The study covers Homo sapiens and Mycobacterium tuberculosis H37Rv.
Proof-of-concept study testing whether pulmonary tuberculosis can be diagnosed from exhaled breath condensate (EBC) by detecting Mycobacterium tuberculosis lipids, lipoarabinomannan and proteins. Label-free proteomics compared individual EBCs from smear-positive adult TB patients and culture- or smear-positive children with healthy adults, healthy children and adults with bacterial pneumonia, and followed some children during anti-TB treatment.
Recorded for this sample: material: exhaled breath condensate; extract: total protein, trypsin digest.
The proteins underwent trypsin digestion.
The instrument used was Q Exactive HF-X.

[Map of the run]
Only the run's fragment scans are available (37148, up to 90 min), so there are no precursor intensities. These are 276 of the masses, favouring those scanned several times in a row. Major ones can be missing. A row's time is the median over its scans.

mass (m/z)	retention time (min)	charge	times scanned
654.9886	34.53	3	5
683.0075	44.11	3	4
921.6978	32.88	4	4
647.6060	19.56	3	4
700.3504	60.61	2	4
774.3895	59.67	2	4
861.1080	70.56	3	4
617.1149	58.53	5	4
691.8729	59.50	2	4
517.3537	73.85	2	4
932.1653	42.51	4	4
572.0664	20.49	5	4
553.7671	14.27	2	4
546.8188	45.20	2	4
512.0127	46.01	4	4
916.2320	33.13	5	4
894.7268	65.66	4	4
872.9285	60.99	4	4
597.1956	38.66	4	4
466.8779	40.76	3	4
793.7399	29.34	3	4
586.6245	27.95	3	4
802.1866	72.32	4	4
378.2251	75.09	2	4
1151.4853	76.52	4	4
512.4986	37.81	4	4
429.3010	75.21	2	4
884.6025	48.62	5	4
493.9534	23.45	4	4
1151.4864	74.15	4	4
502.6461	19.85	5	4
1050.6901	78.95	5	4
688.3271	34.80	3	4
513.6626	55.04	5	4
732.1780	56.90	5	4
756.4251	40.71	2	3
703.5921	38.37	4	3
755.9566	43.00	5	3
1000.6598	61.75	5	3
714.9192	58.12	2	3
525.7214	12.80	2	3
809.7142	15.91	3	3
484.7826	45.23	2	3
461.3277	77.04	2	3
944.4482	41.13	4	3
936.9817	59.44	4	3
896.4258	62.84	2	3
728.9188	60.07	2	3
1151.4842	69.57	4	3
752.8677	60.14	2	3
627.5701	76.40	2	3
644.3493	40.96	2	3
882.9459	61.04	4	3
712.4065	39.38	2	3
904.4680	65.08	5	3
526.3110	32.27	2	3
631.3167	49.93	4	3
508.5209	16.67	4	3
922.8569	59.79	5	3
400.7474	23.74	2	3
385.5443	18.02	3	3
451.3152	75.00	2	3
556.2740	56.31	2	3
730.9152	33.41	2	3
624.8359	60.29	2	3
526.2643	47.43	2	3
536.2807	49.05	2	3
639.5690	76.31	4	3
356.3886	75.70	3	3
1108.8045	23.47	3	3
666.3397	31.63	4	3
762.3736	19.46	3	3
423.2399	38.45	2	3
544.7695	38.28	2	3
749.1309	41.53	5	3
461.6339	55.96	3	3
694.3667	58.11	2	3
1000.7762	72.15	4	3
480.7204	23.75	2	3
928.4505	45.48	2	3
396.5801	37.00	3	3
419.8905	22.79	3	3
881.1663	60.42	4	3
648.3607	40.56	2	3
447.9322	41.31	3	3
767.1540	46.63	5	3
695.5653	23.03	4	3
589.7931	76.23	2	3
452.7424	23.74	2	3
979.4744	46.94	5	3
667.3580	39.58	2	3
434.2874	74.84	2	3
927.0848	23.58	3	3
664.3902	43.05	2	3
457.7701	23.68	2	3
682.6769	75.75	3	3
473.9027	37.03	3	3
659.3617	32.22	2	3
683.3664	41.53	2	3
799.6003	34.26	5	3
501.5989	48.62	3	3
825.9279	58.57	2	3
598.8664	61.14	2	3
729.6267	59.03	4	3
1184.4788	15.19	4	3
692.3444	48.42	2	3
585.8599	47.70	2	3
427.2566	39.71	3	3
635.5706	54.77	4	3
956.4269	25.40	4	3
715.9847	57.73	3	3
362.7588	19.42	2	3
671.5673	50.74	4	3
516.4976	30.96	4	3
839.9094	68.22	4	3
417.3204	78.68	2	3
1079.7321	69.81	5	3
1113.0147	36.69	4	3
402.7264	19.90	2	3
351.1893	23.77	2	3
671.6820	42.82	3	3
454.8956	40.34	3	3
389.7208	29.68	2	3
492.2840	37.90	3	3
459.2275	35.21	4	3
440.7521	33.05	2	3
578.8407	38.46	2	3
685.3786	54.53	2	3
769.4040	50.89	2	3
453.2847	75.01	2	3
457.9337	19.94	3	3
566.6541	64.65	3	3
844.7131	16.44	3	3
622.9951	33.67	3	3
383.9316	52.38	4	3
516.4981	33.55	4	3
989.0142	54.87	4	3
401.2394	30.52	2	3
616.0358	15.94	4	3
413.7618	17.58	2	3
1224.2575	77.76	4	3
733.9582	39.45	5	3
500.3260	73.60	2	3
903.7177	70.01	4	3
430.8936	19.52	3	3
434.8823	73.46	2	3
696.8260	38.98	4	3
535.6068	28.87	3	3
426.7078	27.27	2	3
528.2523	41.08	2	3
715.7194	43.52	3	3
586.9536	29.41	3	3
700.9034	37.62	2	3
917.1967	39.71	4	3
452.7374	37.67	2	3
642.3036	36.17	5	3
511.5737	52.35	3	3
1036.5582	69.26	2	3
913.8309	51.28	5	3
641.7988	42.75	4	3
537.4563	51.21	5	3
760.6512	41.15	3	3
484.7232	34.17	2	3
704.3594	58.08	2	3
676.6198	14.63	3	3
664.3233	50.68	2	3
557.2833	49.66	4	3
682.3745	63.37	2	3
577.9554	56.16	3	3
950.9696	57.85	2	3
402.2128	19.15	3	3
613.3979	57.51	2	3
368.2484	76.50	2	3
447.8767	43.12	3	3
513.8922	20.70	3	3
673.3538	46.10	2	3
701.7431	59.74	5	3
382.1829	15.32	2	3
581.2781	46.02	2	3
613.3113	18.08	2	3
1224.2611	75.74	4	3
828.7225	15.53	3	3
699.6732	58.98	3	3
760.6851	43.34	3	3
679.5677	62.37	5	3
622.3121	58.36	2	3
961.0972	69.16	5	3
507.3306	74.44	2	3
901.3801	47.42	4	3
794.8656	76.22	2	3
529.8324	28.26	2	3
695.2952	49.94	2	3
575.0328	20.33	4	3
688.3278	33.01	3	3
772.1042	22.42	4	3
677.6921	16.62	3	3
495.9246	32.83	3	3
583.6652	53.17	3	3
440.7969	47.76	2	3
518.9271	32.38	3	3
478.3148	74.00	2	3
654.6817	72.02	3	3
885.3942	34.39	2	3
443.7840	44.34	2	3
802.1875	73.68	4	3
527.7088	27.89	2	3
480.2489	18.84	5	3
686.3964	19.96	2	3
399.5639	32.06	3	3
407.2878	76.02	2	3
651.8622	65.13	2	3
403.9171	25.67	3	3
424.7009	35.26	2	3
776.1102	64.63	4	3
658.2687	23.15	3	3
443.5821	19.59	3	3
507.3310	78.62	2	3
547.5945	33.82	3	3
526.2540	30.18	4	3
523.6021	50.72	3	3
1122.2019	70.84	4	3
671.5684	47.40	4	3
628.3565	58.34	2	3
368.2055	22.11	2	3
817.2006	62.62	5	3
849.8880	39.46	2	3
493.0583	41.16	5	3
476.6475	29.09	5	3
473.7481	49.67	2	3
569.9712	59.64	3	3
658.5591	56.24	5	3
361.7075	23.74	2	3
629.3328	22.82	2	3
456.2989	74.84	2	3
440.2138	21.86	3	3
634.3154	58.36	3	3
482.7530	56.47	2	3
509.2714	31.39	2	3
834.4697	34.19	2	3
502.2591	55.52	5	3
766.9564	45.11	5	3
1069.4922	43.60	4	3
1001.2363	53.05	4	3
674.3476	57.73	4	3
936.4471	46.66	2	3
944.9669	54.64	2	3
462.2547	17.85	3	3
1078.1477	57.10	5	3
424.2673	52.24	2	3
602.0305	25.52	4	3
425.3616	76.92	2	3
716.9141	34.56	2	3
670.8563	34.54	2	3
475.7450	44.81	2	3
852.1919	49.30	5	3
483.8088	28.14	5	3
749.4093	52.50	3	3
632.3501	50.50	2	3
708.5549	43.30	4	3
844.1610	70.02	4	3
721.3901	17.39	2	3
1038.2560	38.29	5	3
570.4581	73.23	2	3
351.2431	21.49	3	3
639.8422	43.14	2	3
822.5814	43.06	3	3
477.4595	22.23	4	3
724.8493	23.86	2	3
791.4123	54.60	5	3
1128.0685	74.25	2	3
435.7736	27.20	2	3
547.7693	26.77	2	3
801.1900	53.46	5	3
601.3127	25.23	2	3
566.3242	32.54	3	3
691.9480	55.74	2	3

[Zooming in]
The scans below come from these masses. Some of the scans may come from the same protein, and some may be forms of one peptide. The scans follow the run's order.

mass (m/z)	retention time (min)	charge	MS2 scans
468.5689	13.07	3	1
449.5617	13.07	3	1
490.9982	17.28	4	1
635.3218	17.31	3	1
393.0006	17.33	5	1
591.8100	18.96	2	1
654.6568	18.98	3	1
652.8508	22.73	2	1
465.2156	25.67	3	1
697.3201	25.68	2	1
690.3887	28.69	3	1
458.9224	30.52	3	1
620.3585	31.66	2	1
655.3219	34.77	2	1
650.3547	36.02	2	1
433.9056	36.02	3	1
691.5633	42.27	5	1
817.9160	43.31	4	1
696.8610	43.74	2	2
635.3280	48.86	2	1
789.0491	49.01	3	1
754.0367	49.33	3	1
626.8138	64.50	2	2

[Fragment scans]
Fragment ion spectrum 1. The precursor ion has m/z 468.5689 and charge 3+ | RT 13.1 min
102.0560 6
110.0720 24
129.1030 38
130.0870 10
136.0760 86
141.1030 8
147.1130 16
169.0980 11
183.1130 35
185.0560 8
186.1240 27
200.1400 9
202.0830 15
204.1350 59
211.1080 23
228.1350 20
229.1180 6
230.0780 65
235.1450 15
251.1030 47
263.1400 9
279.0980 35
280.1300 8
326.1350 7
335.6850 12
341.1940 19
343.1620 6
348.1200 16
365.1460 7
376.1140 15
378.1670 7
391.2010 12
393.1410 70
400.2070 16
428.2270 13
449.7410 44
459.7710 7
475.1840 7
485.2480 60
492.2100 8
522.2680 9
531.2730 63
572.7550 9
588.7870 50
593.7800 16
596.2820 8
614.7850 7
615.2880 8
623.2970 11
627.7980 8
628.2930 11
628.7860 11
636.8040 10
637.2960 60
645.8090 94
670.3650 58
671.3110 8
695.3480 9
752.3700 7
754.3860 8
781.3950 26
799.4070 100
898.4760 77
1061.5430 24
Explained peaks:
| m/z | ion |
|---|---|
| 102.0560 | imm(E) |
| 110.0720 | imm(H) |
| 129.1030 | y1-H2O |
| 130.0870 | y1-NH3 |
| 136.0760 | imm(Y) |
| 147.1130 | y1 |
| 186.1240 | y2-H2O |
| 200.1400 | a2 |
| 202.0830 | int. ND-CO |
| 204.1350 | y2 |
| 211.1080 | b2-NH3 |
| 228.1350 | b2 |
| 229.1180 | int. VE |
| 230.0780 | int. ND |
| 235.1450 | int. YV-CO |
| 251.1030 | int. DY-CO |
| 263.1400 | int. YV |
| 279.0980 | int. DY |
| 326.1350 | b3-NH3 |
| 335.6850 | y6++ |
| 341.1940 | y3 |
| 343.1620 | b3 |
| 378.1670 | int. DYV |
| 391.2010 | y7-H2O++ |
| 393.1410 | int. NDY |
| 400.2070 | y7++ |
| 428.2270 | y4 |
| 449.7410 | y8++ |
| 485.2480 | y5 |
| 492.2100 | int. NDYV |
| 522.2680 | y9-H2O++ |
| 531.2730 | y9++ |
| 588.7870 | y10++ |
| 636.8040 | y11-H2O++ |
| 637.2960 | y11-NH3++ |
| 645.8090 | y11++ |
| 670.3650 | y6 |
| 781.3950 | y7-H2O |
| 799.4070 | y7 |
| 898.4760 | y8 |
| 1061.5430 | y9 |
Possible sequences:
#1 INDYVEK[Carbamidomethyl]GSHGK (prob. 90%)

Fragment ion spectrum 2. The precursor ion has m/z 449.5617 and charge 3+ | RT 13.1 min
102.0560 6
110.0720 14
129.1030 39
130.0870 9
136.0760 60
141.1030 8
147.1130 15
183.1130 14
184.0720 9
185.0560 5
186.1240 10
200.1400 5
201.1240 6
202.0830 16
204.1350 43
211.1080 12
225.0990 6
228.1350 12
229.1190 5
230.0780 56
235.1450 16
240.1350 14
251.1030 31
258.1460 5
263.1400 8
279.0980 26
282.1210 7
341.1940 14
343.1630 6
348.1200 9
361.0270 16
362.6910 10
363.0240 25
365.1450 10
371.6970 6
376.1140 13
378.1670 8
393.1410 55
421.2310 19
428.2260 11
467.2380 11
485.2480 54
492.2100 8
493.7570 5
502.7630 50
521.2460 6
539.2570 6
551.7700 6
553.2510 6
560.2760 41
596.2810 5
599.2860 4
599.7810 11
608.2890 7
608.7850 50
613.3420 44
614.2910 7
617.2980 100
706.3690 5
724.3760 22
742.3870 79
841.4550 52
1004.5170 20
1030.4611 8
Against scan 1, the neutral mass is about 57.02 Da lighter. Shared peaks include that scan's b2, b3, y1, y2, y3, y4 and y5. Moved by the same mass, divided by the ion's charge: scan 1's y6 to 613.3420, y7 to 742.3870, y7++ to 371.6970, y8 to 841.4550, y8++ to 421.2310.
Explained peaks:
| m/z | ion |
|---|---|
| 102.0560 | imm(E) |
| 110.0720 | imm(H) |
| 129.1030 | y1-H2O |
| 130.0870 | y1-NH3 |
| 136.0760 | imm(Y) |
| 147.1130 | y1 |
| 186.1240 | y2-H2O |
| 200.1400 | a2 |
| 201.1240 | int. VE-CO |
| 202.0830 | int. ND-CO |
| 204.1350 | y2 |
| 211.1080 | b2-NH3 |
| 225.0990 | int. SH |
| 228.1350 | b2 |
| 229.1190 | int. VE |
| 230.0780 | int. ND |
| 235.1450 | int. YV-CO |
| 240.1350 | int. EK-H2O |
| 251.1030 | int. DY-CO |
| 258.1460 | int. EK |
| 263.1400 | int. YV |
| 279.0980 | int. DY |
| 282.1210 | int. GSH |
| 341.1940 | y3 |
| 343.1630 | b3 |
| 362.6910 | y7-H2O++ |
| 371.6970 | y7++ |
| 378.1670 | int. DYV |
| 393.1410 | int. NDY |
| 421.2310 | y8++ |
| 428.2260 | y4 |
| 467.2380 | y5-H2O |
| 485.2480 | y5 |
| 492.2100 | int. NDYV |
| 493.7570 | y9-H2O++ |
| 502.7630 | y9++ |
| 560.2760 | y10++ |
| 608.2890 | y11-H2O++ |
| 608.7850 | y11-NH3++ |
| 613.3420 | y6 |
| 617.2980 | y11++ |
| 724.3760 | y7-H2O |
| 742.3870 | y7 |
| 841.4550 | y8 |
| 1004.5170 | y9 |
Possible sequences:
#1 INDYVEKGSHGK (prob. 99%)

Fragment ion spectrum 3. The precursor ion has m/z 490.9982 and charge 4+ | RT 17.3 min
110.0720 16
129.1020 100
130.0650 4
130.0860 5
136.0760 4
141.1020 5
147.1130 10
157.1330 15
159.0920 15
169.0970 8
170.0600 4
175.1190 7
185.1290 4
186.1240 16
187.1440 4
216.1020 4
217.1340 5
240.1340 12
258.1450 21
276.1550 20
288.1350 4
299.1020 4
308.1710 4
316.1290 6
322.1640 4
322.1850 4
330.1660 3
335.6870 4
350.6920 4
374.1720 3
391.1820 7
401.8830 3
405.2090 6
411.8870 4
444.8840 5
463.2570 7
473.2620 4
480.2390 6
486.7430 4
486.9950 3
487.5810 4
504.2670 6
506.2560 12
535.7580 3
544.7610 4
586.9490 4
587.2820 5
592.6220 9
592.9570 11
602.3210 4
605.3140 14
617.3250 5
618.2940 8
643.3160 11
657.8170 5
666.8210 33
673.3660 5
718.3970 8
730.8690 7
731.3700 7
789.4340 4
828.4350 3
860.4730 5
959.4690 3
Explained peaks:
| m/z | ion |
|---|---|
| 110.0720 | imm(H) |
| 159.0920 | imm(W) |
| 169.0970 | b2-NH3 |
| 175.1190 | y1 |
| 186.1240 | b2 |
| 322.1640 | y5++ |
| 374.1720 | int. PFE |
| 405.2090 | y3 |
| 444.8840 | y10+++ |
| 480.2390 | y7++ |
| 486.7430 | precursor-NH3++++ |
| 486.9950 | precursor-NH3++++ M+1 |
| 487.5810 | y11+++ |
| 506.2560 | y4 |
| 535.7580 | y8-H2O++ |
| 544.7610 | y8++ |
| 592.6220 | y13+++ |
| 592.9570 | y13+++ M+1 |
| 618.2940 | y9++ |
| 643.3160 | y5 |
| 657.8170 | y10-H2O++ |
| 666.8210 | y10++ |
| 730.8690 | y11++ |
| 731.3700 | y11++ M+1 |
| 828.4350 | y6 |
| 959.4690 | y7 |
Possible sequences:
#1 GKWEKPFEMK[Carbamidomethyl]HTTER (prob. 85%)

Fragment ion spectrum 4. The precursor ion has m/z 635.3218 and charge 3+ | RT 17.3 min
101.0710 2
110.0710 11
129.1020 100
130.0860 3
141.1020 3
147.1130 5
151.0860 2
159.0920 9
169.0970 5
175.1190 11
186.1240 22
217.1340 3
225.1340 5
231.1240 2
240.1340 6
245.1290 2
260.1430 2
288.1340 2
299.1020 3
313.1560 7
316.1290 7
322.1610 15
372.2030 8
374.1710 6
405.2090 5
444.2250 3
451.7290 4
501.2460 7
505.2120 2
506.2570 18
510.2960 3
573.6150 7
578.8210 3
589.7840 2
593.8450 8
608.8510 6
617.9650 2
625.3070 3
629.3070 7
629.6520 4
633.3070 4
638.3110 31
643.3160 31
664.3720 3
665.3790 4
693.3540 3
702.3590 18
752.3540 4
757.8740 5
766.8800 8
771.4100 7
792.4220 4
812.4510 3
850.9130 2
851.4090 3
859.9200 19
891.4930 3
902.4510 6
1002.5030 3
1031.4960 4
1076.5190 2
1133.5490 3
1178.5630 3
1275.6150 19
Against scan 3, the neutral mass is about 57.02 Da lighter. The peaks in common include scan 3's b2, y1, y3, y4, y5 and y5++. Moved by the same mass, divided by the ion's charge: scan 3's y6 to 771.4100, y7 to 902.4510, y7++ to 451.7290, y9++ to 589.7840, y10++ to 638.3110.
Explained peaks:
| m/z | ion |
|---|---|
| 110.0710 | imm(H) |
| 159.0920 | imm(W) |
| 169.0970 | b2-NH3 |
| 175.1190 | y1 |
| 186.1240 | b2 |
| 217.1340 | int. PF-CO |
| 245.1290 | int. PF |
| 260.1430 | int. MK |
| 288.1340 | int. WE-CO |
| 313.1560 | y5-H2O++ |
| 316.1290 | int. WE |
| 322.1610 | y5++ |
| 372.2030 | b3 |
| 374.1710 | int. PFE |
| 405.2090 | y3 |
| 444.2250 | int. KWE |
| 451.7290 | y7++ |
| 501.2460 | b4 |
| 505.2120 | int. PFEM |
| 506.2570 | y4 |
| 573.6150 | y13+++ |
| 589.7840 | y9++ |
| 625.3070 | y5-H2O |
| 629.6520 | precursor-NH3+++ |
| 633.3070 | int. PFEMK |
| 638.3110 | y10++ |
| 643.3160 | y5 |
| 693.3540 | y11-H2O++ |
| 702.3590 | y11++ |
| 757.8740 | y12-H2O++ |
| 766.8800 | y12++ |
| 771.4100 | y6 |
| 850.9130 | y13-H2O++ |
| 851.4090 | y13-NH3++ |
| 859.9200 | y13++ |
| 902.4510 | y7 |
| 1002.5030 | b8 |
| 1031.4960 | y8 |
| 1133.5490 | b9 |
| 1178.5630 | y9 |
| 1275.6150 | y10 |
Possible sequences:
#1 GKWEKPFEMKHTTER (prob. 99%)

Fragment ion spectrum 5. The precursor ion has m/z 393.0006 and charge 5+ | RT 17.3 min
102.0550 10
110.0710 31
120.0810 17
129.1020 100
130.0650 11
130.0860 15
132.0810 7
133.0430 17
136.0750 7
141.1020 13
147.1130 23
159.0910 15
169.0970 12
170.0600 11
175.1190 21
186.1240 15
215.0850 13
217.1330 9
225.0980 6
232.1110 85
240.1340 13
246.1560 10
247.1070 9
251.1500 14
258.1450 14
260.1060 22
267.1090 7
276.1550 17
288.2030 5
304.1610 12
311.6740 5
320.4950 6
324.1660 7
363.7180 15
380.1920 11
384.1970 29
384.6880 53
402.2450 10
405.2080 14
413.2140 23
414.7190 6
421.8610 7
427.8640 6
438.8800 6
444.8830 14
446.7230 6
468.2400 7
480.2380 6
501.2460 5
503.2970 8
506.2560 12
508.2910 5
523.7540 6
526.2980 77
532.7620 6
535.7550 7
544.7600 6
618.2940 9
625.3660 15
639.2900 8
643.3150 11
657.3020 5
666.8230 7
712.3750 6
The same neutral mass as scan 3, in a different charge state and at about the same time. Shared peaks include scan 3's y3, y4, y5, y7++, y8++, y9++, y10++ and y10+++.
Explained peaks:
| m/z | ion |
|---|---|
| 102.0550 | imm(E) |
| 110.0710 | imm(H) |
| 120.0810 | imm(F) |
| 159.0910 | imm(W) |
| 169.0970 | b2-NH3 |
| 175.1190 | y1 |
| 186.1240 | b2 |
| 304.1610 | y2 |
| 320.4950 | y7+++ |
| 405.2080 | y3 |
| 414.7190 | y6++ |
| 444.8830 | y10+++ |
| 480.2380 | y7++ |
| 501.2460 | b4 |
| 506.2560 | y4 |
| 535.7550 | y8-H2O++ |
| 544.7600 | y8++ |
| 618.2940 | y9++ |
| 643.3150 | y5 |
| 666.8230 | y10++ |
Possible sequences:
#1 GKWEKPFEMK[Carbamidomethyl]HTTER (prob. 70%)

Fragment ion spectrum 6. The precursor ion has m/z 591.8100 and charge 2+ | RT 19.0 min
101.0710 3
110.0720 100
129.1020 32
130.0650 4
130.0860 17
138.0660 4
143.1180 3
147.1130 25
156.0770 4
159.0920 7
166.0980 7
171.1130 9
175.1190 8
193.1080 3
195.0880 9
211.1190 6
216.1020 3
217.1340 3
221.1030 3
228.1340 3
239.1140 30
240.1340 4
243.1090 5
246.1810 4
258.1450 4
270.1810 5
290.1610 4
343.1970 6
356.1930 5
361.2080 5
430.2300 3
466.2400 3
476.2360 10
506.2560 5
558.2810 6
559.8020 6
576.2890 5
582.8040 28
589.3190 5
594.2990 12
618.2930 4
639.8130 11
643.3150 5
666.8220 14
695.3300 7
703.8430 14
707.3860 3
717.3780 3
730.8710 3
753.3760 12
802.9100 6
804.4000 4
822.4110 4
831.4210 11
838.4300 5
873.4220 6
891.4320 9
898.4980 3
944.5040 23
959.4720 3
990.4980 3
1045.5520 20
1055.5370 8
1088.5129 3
Explained peaks:
| m/z | ion |
|---|---|
| 101.0710 | imm(Q) |
| 110.0720 | imm(H) |
| 129.1020 | y1-H2O |
| 130.0860 | y1-NH3 |
| 147.1130 | y1 |
| 211.1190 | a2 |
| 221.1030 | b2-H2O |
| 228.1340 | int. LN |
| 239.1140 | b2 |
| 243.1090 | int. NQ |
| 246.1810 | y2 |
| 343.1970 | y3-H2O |
| 356.1930 | int. LNQ |
| 361.2080 | y3 |
| 466.2400 | b4 |
| 476.2360 | y4 |
| 576.2890 | b5-H2O |
| 582.8040 | precursor-H2O++ |
| 589.3190 | y5 |
| 594.2990 | b5 |
| 707.3860 | b6 |
| 717.3780 | y6 |
| 804.4000 | b7-H2O |
| 822.4110 | b7 |
| 831.4210 | y7 |
| 944.5040 | y8 |
| 1045.5520 | y9 |
Possible sequences:
#1 HTLNQIDS[Formyl]VK (prob. 90%)

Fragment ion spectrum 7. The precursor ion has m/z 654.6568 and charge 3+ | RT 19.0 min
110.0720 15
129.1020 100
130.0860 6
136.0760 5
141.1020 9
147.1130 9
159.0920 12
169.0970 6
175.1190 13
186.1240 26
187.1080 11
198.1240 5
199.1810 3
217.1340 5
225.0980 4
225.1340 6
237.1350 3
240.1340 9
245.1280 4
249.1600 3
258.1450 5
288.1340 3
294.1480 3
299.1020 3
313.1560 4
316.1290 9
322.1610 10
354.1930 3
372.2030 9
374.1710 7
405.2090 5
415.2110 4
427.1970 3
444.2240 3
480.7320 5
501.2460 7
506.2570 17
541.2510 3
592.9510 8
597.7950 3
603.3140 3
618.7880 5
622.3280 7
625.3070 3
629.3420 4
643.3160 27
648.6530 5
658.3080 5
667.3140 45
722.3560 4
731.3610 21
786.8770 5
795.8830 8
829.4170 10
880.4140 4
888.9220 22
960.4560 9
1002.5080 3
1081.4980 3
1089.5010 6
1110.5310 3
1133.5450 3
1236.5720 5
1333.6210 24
Relative to scan 3, the neutral mass is about 0.98 Da heavier. The peaks in common include that scan's b2, y1, y3, y4, y5 and y5++. Moved by the same mass, divided by the ion's charge: that scan's y6 to 829.4170, y7 to 960.4560, y7++ to 480.7320, y9++ to 618.7880, y10++ to 667.3140.
Explained peaks:
| m/z | ion |
|---|---|
| 110.0720 | imm(H) |
| 159.0920 | imm(W) |
| 169.0970 | b2-NH3 |
| 175.1190 | y1 |
| 186.1240 | b2 |
| 217.1340 | int. PF-CO |
| 240.1340 | int. EK-H2O |
| 245.1280 | int. PF |
| 258.1450 | int. EK |
| 288.1340 | int. WE-CO |
| 313.1560 | y5-H2O++ |
| 316.1290 | int. WE |
| 322.1610 | y5++ |
| 354.1930 | b3-H2O |
| 372.2030 | b3 |
| 374.1710 | int. PFE |
| 405.2090 | y3 |
| 415.2110 | y6++ |
| 444.2240 | int. KWE |
| 480.7320 | y7++ |
| 501.2460 | b4 |
| 506.2570 | y4 |
| 592.9510 | y13+++ |
| 618.7880 | y9++ |
| 625.3070 | y5-H2O |
| 629.3420 | b5 |
| 643.3160 | y5 |
| 648.6530 | precursor-H2O+++ |
| 658.3080 | y10-H2O++ |
| 667.3140 | y10++ |
| 722.3560 | y11-H2O++ |
| 731.3610 | y11++ |
| 786.8770 | y12-H2O++ |
| 795.8830 | y12++ |
| 829.4170 | y6 |
| 880.4140 | y13-NH3++ |
| 888.9220 | y13++ |
| 960.4560 | y7 |
| 1002.5080 | b8 |
| 1089.5010 | y8 |
| 1133.5450 | b9 |
| 1236.5720 | y9 |
| 1333.6210 | y10 |
Possible sequences:
#1 GKWEKPFEMK[Carboxymethyl]HTTER (prob. 75%)

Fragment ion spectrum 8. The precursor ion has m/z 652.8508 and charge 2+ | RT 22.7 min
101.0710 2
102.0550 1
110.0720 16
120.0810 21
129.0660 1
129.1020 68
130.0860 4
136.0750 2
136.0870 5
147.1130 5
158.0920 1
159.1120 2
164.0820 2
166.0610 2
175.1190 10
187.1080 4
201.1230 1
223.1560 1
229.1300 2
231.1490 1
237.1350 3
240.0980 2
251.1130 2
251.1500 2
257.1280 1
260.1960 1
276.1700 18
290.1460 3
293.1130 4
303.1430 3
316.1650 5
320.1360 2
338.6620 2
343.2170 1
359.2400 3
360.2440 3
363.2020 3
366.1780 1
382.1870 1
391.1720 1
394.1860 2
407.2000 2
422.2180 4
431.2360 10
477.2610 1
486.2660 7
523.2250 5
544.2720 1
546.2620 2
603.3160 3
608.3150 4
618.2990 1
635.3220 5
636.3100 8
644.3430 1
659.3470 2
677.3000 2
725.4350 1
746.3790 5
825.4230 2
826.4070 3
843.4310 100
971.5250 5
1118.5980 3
Explained peaks:
| m/z | ion |
|---|---|
| 101.0710 | imm(Q) |
| 120.0810 | imm(F) |
| 158.0920 | y1-NH3 |
| 159.1120 | a2 |
| 175.1190 | y1 |
| 187.1080 | b2 |
| 201.1230 | int. SL |
| 276.1700 | int. FK |
| 316.1650 | b3-H2O |
| 363.2020 | int. SFK |
| 422.2180 | y7++ |
| 431.2360 | y3 |
| 477.2610 | y8-H2O++ |
| 486.2660 | y8++ |
| 546.2620 | y4 |
| 603.3160 | y10++ |
| 644.3430 | precursor-NH3++ |
| 659.3470 | y5 |
| 746.3790 | y6 |
| 825.4230 | y7-H2O |
| 826.4070 | y7-NH3 |
| 843.4310 | y7 |
| 971.5250 | y8 |
| 1118.5980 | y9 |
Possible sequences:
#1 VSFKPSLDQQR (prob. 99%)

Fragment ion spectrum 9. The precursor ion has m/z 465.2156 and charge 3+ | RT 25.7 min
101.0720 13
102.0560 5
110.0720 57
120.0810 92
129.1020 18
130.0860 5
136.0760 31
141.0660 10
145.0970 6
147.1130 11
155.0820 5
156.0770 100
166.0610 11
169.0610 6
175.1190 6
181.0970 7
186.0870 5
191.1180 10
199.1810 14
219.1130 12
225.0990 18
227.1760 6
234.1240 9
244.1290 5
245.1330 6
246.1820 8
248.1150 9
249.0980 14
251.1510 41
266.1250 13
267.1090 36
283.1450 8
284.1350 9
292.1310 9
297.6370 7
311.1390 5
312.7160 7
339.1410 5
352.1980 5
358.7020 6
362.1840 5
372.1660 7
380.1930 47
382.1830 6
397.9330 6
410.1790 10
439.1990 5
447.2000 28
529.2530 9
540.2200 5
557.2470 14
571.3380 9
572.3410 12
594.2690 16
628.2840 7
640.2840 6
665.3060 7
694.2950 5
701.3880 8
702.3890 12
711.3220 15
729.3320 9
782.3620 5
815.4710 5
Explained peaks:
| m/z | ion |
|---|---|
| 101.0720 | imm(Q) |
| 110.0720 | imm(H) |
| 120.0810 | imm(F) |
| 136.0760 | imm(Y) |
| 156.0770 | y1 |
| 169.0610 | b2-NH3 |
| 186.0870 | b2 |
| 191.1180 | int. FA-CO |
| 219.1130 | int. FA |
| 225.0990 | int. SH |
| 244.1290 | int. ATA |
| 266.1250 | y2-H2O |
| 267.1090 | y2-NH3 |
| 283.1450 | int. FY-CO |
| 284.1350 | y2 |
| 292.1310 | int. YQ |
| 297.6370 | y4++ |
| 311.1390 | int. FY |
| 339.1410 | int. NSH |
| 372.1660 | int. SHF |
| 382.1830 | a4 |
| 410.1790 | b4 |
| 439.1990 | int. FYQ |
| 447.2000 | y3 |
| 529.2530 | a5 |
| 540.2200 | b5-NH3 |
| 557.2470 | b5 |
| 594.2690 | y4 |
| 628.2840 | b6 |
| 665.3060 | y5 |
| 711.3220 | b7-H2O |
| 729.3320 | b7 |
| 782.3620 | b8-H2O |
Possible sequences:
#1 ANSHFATAFYQH (prob. 99%)

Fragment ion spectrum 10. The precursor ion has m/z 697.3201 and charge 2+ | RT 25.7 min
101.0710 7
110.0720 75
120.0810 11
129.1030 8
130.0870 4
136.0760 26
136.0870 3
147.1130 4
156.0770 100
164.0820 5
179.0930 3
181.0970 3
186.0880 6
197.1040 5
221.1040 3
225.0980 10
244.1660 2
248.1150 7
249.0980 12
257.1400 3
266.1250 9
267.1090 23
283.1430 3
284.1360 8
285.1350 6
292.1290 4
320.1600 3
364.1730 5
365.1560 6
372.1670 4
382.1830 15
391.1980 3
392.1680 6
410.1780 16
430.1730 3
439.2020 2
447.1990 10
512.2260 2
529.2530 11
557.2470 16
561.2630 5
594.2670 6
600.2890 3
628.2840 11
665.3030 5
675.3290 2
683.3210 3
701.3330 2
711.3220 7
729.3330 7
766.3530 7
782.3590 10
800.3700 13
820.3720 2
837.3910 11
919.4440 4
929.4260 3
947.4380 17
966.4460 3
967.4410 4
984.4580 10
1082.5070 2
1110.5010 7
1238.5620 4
The same neutral mass as scan 9, at another charge and at about the same time. Recurring here: scan 9's b5, b6, b7, y1, y2, y3, y4 and y5.
Explained peaks:
| m/z | ion |
|---|---|
| 101.0710 | imm(Q) |
| 110.0720 | imm(H) |
| 120.0810 | imm(F) |
| 136.0760 | imm(Y) |
| 156.0770 | y1 |
| 186.0880 | b2 |
| 197.1040 | int. SH-CO |
| 225.0980 | int. SH |
| 257.1400 | int. HF-CO |
| 266.1250 | y2-H2O |
| 267.1090 | y2-NH3 |
| 284.1360 | y2 |
| 285.1350 | int. HF |
| 292.1290 | int. YQ |
| 320.1600 | int. FAT |
| 372.1670 | int. SHF |
| 382.1830 | a4 |
| 391.1980 | int. FATA |
| 392.1680 | b4-H2O |
| 410.1780 | b4 |
| 430.1730 | y3-NH3 |
| 447.1990 | y3 |
| 529.2530 | a5 |
| 557.2470 | b5 |
| 561.2630 | y9++ |
| 594.2670 | y4 |
| 600.2890 | a6 |
| 628.2840 | b6 |
| 665.3030 | y5 |
| 701.3330 | a7 |
| 711.3220 | b7-H2O |
| 729.3330 | b7 |
| 766.3530 | y6 |
| 782.3590 | b8-H2O |
| 800.3700 | b8 |
| 837.3910 | y7 |
| 919.4440 | a9 |
| 929.4260 | b9-H2O |
| 947.4380 | b9 |
| 966.4460 | y8-H2O |
| 967.4410 | y8-NH3 |
| 984.4580 | y8 |
| 1082.5070 | a10 |
| 1110.5010 | b10 |
| 1238.5620 | b11 |
Possible sequences:
#1 ANSHFATAFYQH (prob. 99%)

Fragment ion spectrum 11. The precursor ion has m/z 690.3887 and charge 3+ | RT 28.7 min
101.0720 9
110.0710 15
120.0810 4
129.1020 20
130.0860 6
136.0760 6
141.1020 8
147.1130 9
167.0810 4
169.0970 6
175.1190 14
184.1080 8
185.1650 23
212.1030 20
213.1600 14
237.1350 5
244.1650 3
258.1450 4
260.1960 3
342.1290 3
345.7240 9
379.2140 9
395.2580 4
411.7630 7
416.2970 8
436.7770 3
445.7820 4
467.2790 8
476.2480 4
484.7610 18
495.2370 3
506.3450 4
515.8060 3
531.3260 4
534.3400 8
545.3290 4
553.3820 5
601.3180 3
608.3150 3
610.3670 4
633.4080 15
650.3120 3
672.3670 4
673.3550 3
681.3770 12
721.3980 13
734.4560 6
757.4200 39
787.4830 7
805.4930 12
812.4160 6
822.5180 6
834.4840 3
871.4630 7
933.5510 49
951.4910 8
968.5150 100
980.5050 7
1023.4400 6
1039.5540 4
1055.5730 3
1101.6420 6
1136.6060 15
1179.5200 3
Explained peaks:
| m/z | ion |
|---|---|
| 101.0720 | imm(Q) |
| 110.0710 | imm(H) |
| 141.1020 | int. PA-CO |
| 169.0970 | int. PA |
| 175.1190 | y1 |
| 184.1080 | int. PN-CO |
| 185.1650 | a2 |
| 212.1030 | int. PN |
| 213.1600 | b2 |
| 237.1350 | int. HV |
| 342.1290 | int. PED |
| 379.2140 | y6++ |
| 416.2970 | y3 |
| 467.2790 | b9++ |
| 476.2480 | y8-NH3++ |
| 484.7610 | y8++ |
| 506.3450 | a5 |
| 515.8060 | b10++ |
| 531.3260 | y4 |
| 534.3400 | b5 |
| 633.4080 | b6 |
| 734.4560 | b7 |
| 757.4200 | y6 |
| 787.4830 | b8-H2O |
| 805.4930 | b8 |
| 871.4630 | y7 |
| 933.5510 | b9 |
| 951.4910 | y8-NH3 |
| 968.5150 | y8 |
| 1039.5540 | y9 |
| 1101.6420 | b11 |
| 1136.6060 | y10 |
Possible sequences:
#1 VILAHVTAQPAPNPEDLKR (prob. 99%)

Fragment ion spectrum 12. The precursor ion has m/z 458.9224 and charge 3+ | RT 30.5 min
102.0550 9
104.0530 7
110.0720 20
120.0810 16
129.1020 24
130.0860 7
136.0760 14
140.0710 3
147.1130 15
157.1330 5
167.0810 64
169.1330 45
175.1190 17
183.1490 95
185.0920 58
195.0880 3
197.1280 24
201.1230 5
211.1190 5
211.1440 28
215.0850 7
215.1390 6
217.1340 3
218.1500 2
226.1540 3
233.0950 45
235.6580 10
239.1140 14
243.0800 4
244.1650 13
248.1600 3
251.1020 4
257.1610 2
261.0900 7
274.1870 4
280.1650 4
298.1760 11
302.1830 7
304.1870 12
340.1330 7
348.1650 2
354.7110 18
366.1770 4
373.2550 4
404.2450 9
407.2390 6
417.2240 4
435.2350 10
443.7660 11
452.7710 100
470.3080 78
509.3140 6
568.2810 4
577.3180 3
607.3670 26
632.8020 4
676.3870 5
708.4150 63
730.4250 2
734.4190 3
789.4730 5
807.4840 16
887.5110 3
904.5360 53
Explained peaks:
| m/z | ion |
|---|---|
| 102.0550 | a1 |
| 104.0530 | imm(M) |
| 110.0720 | imm(H) |
| 169.1330 | int. PV-CO |
| 175.1190 | y1 |
| 183.1490 | int. PL-CO |
| 197.1280 | int. PV |
| 201.1230 | int. VT |
| 211.1190 | int. TH-CO |
| 211.1440 | int. PL |
| 233.0950 | a2 |
| 235.6580 | y4++ |
| 239.1140 | int. TH |
| 243.0800 | b2-H2O |
| 257.1610 | y2-NH3 |
| 261.0900 | b2 |
| 274.1870 | y2 |
| 280.1650 | int. PVT-H2O |
| 298.1760 | int. PVT |
| 304.1870 | y5++ |
| 340.1330 | b3-H2O |
| 354.7110 | y6++ |
| 373.2550 | y3 |
| 404.2450 | y7++ |
| 435.2350 | int. PVTH |
| 443.7660 | y8-H2O++ |
| 452.7710 | y8++ |
| 470.3080 | y4 |
| 509.3140 | y9++ |
| 568.2810 | b5 |
| 607.3670 | y5 |
| 708.4150 | y6 |
| 789.4730 | y7-H2O |
| 807.4840 | y7 |
| 887.5110 | y8-NH3 |
| 904.5360 | y8 |
Possible sequences:
#1 EMPLPVTHPVVR (prob. 99%)

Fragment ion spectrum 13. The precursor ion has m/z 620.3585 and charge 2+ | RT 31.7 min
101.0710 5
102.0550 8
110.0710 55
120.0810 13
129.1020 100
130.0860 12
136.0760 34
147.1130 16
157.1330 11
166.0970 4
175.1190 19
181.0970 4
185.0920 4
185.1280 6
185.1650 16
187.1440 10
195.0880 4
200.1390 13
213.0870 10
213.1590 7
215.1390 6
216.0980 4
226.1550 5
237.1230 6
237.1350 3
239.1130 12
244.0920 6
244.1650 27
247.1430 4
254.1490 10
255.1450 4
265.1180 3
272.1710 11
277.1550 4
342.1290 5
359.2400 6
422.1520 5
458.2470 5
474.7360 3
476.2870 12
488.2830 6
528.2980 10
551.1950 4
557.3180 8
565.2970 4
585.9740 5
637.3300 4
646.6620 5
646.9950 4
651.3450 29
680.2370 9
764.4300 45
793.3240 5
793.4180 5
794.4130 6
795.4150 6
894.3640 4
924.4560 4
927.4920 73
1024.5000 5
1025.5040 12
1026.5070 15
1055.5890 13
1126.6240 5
Explained peaks: no ion series assigned
Possible sequences: none found

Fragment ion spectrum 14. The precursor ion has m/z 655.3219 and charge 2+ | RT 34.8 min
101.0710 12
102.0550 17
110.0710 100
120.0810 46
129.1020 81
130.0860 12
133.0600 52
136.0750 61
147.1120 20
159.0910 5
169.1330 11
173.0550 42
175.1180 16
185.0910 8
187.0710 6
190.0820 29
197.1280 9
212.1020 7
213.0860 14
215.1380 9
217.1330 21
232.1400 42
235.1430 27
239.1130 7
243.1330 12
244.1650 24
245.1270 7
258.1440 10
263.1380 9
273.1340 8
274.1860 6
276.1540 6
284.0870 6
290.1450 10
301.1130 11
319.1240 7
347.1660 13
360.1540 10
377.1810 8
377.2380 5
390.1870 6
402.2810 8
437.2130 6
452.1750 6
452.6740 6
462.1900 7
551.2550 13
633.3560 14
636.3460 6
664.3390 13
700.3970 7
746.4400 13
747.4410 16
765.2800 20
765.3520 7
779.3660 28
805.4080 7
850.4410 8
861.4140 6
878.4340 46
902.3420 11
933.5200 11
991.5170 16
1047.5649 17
Explained peaks:
| m/z | ion |
|---|---|
| 102.0550 | imm(E) |
| 110.0710 | imm(H) |
| 133.0600 | y1 |
| 173.0550 | y2-NH3 |
| 190.0820 | y2 |
| 301.1130 | y3-H2O |
| 319.1240 | y3 |
| 390.1870 | b7++ |
| 437.2130 | b4 |
| 551.2550 | b5 |
| 636.3460 | a6 |
| 664.3390 | b6 |
| 779.3660 | b7 |
| 850.4410 | a8 |
| 861.4140 | b8-NH3 |
| 878.4340 | b8 |
| 991.5170 | b9 |
Possible sequences:
#1 LGEHNIDVLEGN (prob. 99%)
Source protein: Trypsin (P00761, Sus scrofa), a common contaminant

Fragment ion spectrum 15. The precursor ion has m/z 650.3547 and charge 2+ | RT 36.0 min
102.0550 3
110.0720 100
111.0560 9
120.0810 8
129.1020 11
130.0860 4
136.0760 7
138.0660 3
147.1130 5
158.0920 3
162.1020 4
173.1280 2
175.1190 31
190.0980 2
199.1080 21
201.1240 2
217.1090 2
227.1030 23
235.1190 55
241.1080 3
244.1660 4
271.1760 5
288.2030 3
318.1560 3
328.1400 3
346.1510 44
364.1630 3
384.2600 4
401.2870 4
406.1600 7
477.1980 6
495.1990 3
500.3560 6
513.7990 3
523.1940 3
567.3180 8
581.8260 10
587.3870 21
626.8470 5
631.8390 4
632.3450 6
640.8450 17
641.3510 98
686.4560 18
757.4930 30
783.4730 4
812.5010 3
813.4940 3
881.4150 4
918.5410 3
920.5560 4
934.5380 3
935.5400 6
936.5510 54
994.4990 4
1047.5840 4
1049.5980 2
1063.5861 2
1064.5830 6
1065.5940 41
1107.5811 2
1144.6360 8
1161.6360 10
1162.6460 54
Explained peaks: no ion series assigned
Possible sequences: none found

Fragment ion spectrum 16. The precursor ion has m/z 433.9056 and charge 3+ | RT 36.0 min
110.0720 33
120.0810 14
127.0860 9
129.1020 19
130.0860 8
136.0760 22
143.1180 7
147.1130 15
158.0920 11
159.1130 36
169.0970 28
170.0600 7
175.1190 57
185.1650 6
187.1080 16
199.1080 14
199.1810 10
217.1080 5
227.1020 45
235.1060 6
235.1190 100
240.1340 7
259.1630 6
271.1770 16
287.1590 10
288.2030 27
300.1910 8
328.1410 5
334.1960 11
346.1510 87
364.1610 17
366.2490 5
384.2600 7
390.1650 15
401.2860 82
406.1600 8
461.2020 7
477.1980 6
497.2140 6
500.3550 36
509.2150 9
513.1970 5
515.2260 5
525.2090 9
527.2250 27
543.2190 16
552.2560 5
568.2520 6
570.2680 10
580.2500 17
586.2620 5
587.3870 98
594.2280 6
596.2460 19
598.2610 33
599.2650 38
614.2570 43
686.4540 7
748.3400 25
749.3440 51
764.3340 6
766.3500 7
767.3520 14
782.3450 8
Explained peaks: no ion series assigned
Possible sequences: no peptide assigned

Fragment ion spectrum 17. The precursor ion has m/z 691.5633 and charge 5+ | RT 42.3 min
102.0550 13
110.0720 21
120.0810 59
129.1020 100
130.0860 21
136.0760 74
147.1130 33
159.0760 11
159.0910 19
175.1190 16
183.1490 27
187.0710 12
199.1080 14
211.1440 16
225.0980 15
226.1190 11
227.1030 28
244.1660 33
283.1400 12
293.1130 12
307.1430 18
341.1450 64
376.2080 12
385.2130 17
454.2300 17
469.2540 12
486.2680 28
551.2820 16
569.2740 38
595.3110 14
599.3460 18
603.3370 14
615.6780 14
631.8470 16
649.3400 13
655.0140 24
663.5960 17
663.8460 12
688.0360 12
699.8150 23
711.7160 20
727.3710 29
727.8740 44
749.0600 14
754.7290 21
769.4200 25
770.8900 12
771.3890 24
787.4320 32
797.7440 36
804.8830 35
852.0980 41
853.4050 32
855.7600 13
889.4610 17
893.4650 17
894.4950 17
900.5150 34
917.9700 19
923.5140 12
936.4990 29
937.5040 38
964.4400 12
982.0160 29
Explained peaks:
| m/z | ion |
|---|---|
| 102.0550 | imm(E) |
| 110.0720 | imm(H) |
| 136.0760 | imm(Y) |
| 159.0910 | imm(W) |
| 175.1190 | y1 |
| 385.2130 | b7-H2O++ |
| 486.2680 | b4 |
| 599.3460 | b5 |
| 631.8470 | y9++ |
| 655.0140 | y15+++ |
| 688.0360 | y16+++ |
| 711.7160 | y17+++ |
| 754.7290 | y18+++ |
| 769.4200 | b7-H2O |
| 787.4320 | b7 |
| 797.7440 | y19+++ |
| 852.0980 | y20+++ |
| 900.5150 | b8 |
| 917.9700 | y14++ |
| 982.0160 | y15++ |
Possible sequences:
#1 RTEVLTSLYEEAVKEDNTIHWTRPQK[Carbamidomethyl]PR (prob. 15%)
#2 RTEVLTSLYEEAVKEDNTIH[Carbamidomethyl]WTRPQKPR (prob. 10%)
#3 RTEVLTSLYEEAVK[Carbamidomethyl]EDNTIHWTRPQKPR (prob. 10%)

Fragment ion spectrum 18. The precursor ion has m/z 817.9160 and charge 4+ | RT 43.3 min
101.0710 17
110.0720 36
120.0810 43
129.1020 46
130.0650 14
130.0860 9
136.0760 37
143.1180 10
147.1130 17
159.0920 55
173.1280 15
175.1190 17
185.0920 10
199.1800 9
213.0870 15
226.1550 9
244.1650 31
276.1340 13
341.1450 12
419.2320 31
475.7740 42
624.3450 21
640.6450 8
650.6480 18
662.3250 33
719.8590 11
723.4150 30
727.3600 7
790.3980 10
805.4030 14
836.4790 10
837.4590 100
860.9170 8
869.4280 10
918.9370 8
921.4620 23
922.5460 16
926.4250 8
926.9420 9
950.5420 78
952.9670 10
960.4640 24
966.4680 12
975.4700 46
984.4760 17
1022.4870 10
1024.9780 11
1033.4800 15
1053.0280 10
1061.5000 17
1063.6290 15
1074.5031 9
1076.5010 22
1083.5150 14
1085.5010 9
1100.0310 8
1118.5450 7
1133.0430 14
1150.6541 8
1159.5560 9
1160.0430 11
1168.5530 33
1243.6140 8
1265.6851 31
Explained peaks: no ion series assigned
Possible sequences: unassigned

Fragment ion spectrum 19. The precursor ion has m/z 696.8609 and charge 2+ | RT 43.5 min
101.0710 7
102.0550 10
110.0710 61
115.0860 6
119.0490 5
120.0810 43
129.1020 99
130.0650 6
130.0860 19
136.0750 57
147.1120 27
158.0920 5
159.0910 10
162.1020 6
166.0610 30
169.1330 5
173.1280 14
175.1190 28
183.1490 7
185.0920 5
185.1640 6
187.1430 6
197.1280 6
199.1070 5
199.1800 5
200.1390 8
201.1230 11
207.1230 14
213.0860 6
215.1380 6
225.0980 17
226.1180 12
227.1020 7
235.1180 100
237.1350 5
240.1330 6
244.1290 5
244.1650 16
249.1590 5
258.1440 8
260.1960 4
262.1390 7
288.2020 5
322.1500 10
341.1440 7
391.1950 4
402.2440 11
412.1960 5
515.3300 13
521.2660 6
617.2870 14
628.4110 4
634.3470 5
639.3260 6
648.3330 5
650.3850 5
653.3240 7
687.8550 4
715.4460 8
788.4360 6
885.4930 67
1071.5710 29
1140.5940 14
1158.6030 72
Explained peaks:
| m/z | ion |
|---|---|
| 101.0710 | imm(Q) |
| 110.0710 | imm(H) |
| 158.0920 | y1-NH3 |
| 159.0910 | imm(W) |
| 173.1280 | int. SL-CO |
| 175.1190 | y1 |
| 201.1230 | int. SL |
| 207.1230 | a2 |
| 225.0980 | int. HS |
| 235.1180 | b2 |
| 288.2020 | y2 |
| 322.1500 | b3 |
| 412.1960 | int. PWQ |
| 639.3260 | y10-H2O++ |
| 648.3330 | y10++ |
| 687.8550 | precursor-H2O++ |
| 788.4360 | y6 |
| 885.4930 | y7 |
| 1071.5710 | y8 |
| 1140.5940 | y9-H2O |
| 1158.6030 | y9 |
Possible sequences:
#1 PHSWPWQVSLR (prob. 99%)

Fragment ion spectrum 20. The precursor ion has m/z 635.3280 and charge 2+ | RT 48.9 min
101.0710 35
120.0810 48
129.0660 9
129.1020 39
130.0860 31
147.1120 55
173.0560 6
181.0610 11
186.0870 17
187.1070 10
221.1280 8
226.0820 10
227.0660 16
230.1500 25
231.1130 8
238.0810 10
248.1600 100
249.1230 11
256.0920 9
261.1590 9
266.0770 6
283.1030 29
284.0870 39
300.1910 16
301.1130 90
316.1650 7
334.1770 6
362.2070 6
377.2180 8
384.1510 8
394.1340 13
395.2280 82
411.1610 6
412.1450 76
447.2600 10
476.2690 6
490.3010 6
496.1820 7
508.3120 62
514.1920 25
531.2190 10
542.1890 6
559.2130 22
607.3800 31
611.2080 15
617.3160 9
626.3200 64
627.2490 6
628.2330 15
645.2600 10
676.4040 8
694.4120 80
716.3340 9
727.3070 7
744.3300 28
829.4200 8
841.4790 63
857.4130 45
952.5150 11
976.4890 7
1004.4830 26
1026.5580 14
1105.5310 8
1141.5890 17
Explained peaks:
| m/z | ion |
|---|---|
| 101.0710 | a1 |
| 120.0810 | imm(F) |
| 129.1020 | y1-H2O |
| 130.0860 | y1-NH3 |
| 147.1120 | y1 |
| 173.0560 | int. DG |
| 186.0870 | int. GQ |
| 187.1070 | int. SV |
| 221.1280 | int. FT-CO |
| 226.0820 | b2-H2O |
| 227.0660 | b2-NH3 |
| 230.1500 | y2-H2O |
| 231.1130 | int. FT-H2O |
| 248.1600 | y2 |
| 249.1230 | int. FT |
| 261.1590 | int. LF |
| 283.1030 | b3-H2O |
| 284.0870 | b3-NH3 |
| 300.1910 | int. SVL |
| 301.1130 | b3 |
| 316.1650 | int. FSV-H2O |
| 334.1770 | int. FSV |
| 362.2070 | int. LFT |
| 377.2180 | y3-H2O |
| 395.2280 | y3 |
| 411.1610 | b4-H2O |
| 412.1450 | b4-NH3 |
| 447.2600 | int. FSVL |
| 476.2690 | y8-H2O++ |
| 490.3010 | y4-H2O |
| 508.3120 | y4 |
| 559.2130 | b5-NH3 |
| 607.3800 | y5 |
| 626.3200 | precursor-H2O++ |
| 645.2600 | b6-H2O |
| 676.4040 | y6-H2O |
| 694.4120 | y6 |
| 744.3300 | b7-H2O |
| 841.4790 | y7 |
| 857.4130 | b8-H2O |
| 952.5150 | y8-NH3 |
| 1004.4830 | b9-H2O |
| 1026.5580 | y9 |
| 1105.5310 | b10-H2O |
| 1141.5890 | y10 |
Possible sequences:
#1 QDGQFSVLFTK (prob. 99%)

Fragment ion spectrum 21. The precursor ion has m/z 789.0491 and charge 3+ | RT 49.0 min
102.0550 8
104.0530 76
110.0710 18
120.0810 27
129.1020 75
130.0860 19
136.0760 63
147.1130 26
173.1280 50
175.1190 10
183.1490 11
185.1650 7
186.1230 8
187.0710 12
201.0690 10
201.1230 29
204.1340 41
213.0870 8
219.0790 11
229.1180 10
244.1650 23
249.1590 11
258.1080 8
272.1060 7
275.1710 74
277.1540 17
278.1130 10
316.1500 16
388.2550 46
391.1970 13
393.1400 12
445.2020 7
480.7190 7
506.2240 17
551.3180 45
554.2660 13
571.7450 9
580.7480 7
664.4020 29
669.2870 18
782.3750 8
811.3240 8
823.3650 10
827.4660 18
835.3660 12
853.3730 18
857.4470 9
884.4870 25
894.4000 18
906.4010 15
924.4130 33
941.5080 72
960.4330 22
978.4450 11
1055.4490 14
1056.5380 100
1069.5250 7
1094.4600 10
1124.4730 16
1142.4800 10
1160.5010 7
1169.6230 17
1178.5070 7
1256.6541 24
Explained peaks:
| m/z | ion |
|---|---|
| 102.0550 | imm(E) |
| 104.0530 | imm(M) |
| 129.1020 | y1-H2O |
| 130.0860 | y1-NH3 |
| 136.0760 | imm(Y) |
| 147.1130 | y1 |
| 173.1280 | int. SL-CO |
| 186.1230 | y2-H2O |
| 187.0710 | int. GE |
| 201.0690 | int. MS-H2O |
| 201.1230 | int. SL |
| 204.1340 | y2 |
| 219.0790 | int. MS |
| 229.1180 | int. LD |
| 249.1590 | int. YL-CO |
| 258.1080 | int. GEA |
| 275.1710 | y3 |
| 277.1540 | int. YL |
| 278.1130 | int. GGY |
| 316.1500 | int. SLD |
| 388.2550 | y4 |
| 391.1970 | int. GGYL |
| 393.1400 | int. DGGY |
| 445.2020 | b7-H2O++ |
| 480.7190 | b8-H2O++ |
| 551.3180 | y5 |
| 664.4020 | y6 |
| 827.4660 | y7 |
| 884.4870 | y8 |
| 941.5080 | y9 |
| 960.4330 | b8-H2O |
| 978.4450 | b8 |
| 1056.5380 | y10 |
| 1169.6230 | y11 |
| 1178.5070 | b10-H2O |
| 1256.6541 | y12 |
Possible sequences:
#1 IMK[Hex]GEADAMSLDGGYLYIAGK (prob. 90%)

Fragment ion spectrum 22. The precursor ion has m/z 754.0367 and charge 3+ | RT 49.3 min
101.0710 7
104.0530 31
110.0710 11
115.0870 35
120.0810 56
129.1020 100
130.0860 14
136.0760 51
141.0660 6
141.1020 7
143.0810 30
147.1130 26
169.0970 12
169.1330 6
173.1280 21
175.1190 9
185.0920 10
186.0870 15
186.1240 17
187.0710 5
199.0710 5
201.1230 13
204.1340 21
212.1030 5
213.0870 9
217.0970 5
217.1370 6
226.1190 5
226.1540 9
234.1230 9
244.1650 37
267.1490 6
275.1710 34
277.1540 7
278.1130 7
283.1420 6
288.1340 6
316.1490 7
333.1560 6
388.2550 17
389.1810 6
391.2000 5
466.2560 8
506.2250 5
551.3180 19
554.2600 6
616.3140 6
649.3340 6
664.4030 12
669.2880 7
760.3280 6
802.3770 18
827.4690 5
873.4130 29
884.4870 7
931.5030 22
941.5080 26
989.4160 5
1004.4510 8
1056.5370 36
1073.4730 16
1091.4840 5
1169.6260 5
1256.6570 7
Compared with scan 21, the neutral mass is about 105.04 Da lighter. Recurring here: scan 21's y5, y6, y7, y8, y9, y10, y11 and y12. Moved by the same mass: that scan's b8 to 873.4130.
Explained peaks:
| m/z | ion |
|---|---|
| 104.0530 | imm(M) |
| 129.1020 | y1-H2O |
| 130.0860 | y1-NH3 |
| 136.0760 | imm(Y) |
| 147.1130 | y1 |
| 173.1280 | int. SL-CO |
| 186.1240 | y2-H2O |
| 187.0710 | int. GE |
| 201.1230 | int. SL |
| 204.1340 | y2 |
| 217.1370 | a2 |
| 275.1710 | y3 |
| 277.1540 | int. YL |
| 278.1130 | int. GGY |
| 316.1490 | int. SLD |
| 388.2550 | y4 |
| 391.2000 | int. GGYL |
| 551.3180 | y5 |
| 616.3140 | b5 |
| 664.4030 | y6 |
| 802.3770 | b7 |
| 827.4690 | y7 |
| 873.4130 | b8 |
| 884.4870 | y8 |
| 941.5080 | y9 |
| 1004.4510 | b9 |
| 1056.5370 | y10 |
| 1073.4730 | b10-H2O |
| 1091.4840 | b10 |
| 1169.6260 | y11 |
| 1256.6570 | y12 |
Possible sequences:
#1 IMK[Carbamidomethyl]GEADAMSLDGGYLYIAGK (prob. 55%)
#2 IMKGE[Carbamidomethyl]ADAMSLDGGYLYIAGK (prob. 10%)

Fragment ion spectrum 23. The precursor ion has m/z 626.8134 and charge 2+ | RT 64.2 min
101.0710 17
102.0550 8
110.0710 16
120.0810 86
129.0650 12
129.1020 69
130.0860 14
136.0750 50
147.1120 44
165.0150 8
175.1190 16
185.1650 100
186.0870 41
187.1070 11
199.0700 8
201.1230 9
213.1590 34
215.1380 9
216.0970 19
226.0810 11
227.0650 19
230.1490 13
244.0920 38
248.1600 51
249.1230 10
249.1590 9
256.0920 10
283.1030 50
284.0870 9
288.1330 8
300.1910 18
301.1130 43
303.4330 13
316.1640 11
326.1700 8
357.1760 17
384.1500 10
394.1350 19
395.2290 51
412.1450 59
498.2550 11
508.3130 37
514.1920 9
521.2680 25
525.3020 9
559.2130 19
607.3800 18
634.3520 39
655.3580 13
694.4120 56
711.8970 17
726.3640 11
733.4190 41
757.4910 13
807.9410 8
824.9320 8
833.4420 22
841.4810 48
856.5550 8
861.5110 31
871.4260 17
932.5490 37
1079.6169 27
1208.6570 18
Compared with scan 20, this peptide measures about 17.03 Da lighter. Recurring here: that scan's y1, y2, y3, y4, y5, y6 and y7. Moved by the same mass: scan 20's b3 to 284.0870.
Explained peaks:
| m/z | ion |
|---|---|
| 101.0710 | imm(Q) |
| 120.0810 | imm(F) |
| 129.1020 | y1-H2O |
| 130.0860 | y1-NH3 |
| 147.1120 | y1 |
| 199.0700 | a2 |
| 227.0650 | b2 |
| 230.1490 | y2-H2O |
| 248.1600 | y2 |
| 256.0920 | a3 |
| 284.0870 | b3 |
| 300.1910 | int. SVL |
| 301.1130 | int. DGQ |
| 384.1500 | a4 |
| 394.1350 | b4-H2O |
| 395.2290 | y3 |
| 412.1450 | b4 |
| 508.3130 | y4 |
| 559.2130 | b5 |
| 607.3800 | y5 |
| 694.4120 | y6 |
| 841.4810 | y7 |
Possible sequences:
#1 [Gln->pyro-Glu]-QDGQFSVLFTK (prob. 99%)

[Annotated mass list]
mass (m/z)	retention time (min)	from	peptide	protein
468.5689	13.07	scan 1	INDYVEK[Carbamidomethyl]GSHGK	-
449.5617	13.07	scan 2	INDYVEKGSHGK	-
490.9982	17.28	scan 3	GKWEKPFEMK[Carbamidomethyl]HTTER	-
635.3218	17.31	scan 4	GKWEKPFEMKHTTER	-
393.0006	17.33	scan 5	GKWEKPFEMK[Carbamidomethyl]HTTER (uncertain)	-
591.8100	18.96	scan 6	HTLNQIDS[Formyl]VK	-
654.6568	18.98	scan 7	GKWEKPFEMK[Carboxymethyl]HTTER (uncertain)	-
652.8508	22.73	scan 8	VSFKPSLDQQR	-
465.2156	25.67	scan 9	ANSHFATAFYQH	-
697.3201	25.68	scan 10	ANSHFATAFYQH	-
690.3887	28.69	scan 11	VILAHVTAQPAPNPEDLKR	-
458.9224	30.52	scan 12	EMPLPVTHPVVR	-
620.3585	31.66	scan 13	not assigned	-
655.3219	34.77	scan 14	LGEHNIDVLEGN	Trypsin (P00761) of Sus scrofa, a contaminant
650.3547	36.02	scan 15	not assigned	-
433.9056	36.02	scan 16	not assigned	-
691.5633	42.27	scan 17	RTEVLTSLYEEAVKEDNTIHWTRPQK[Carbamidomethyl]PR (only a guess)	-
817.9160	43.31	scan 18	not assigned	-
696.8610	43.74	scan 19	PHSWPWQVSLR	-
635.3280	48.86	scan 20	QDGQFSVLFTK	-
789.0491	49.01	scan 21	IMK[Hex]GEADAMSLDGGYLYIAGK	-
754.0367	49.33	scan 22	IMK[Carbamidomethyl]GEADAMSLDGGYLYIAGK (uncertain)	-
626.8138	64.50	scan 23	[Gln->pyro-Glu]-QDGQFSVLFTK	-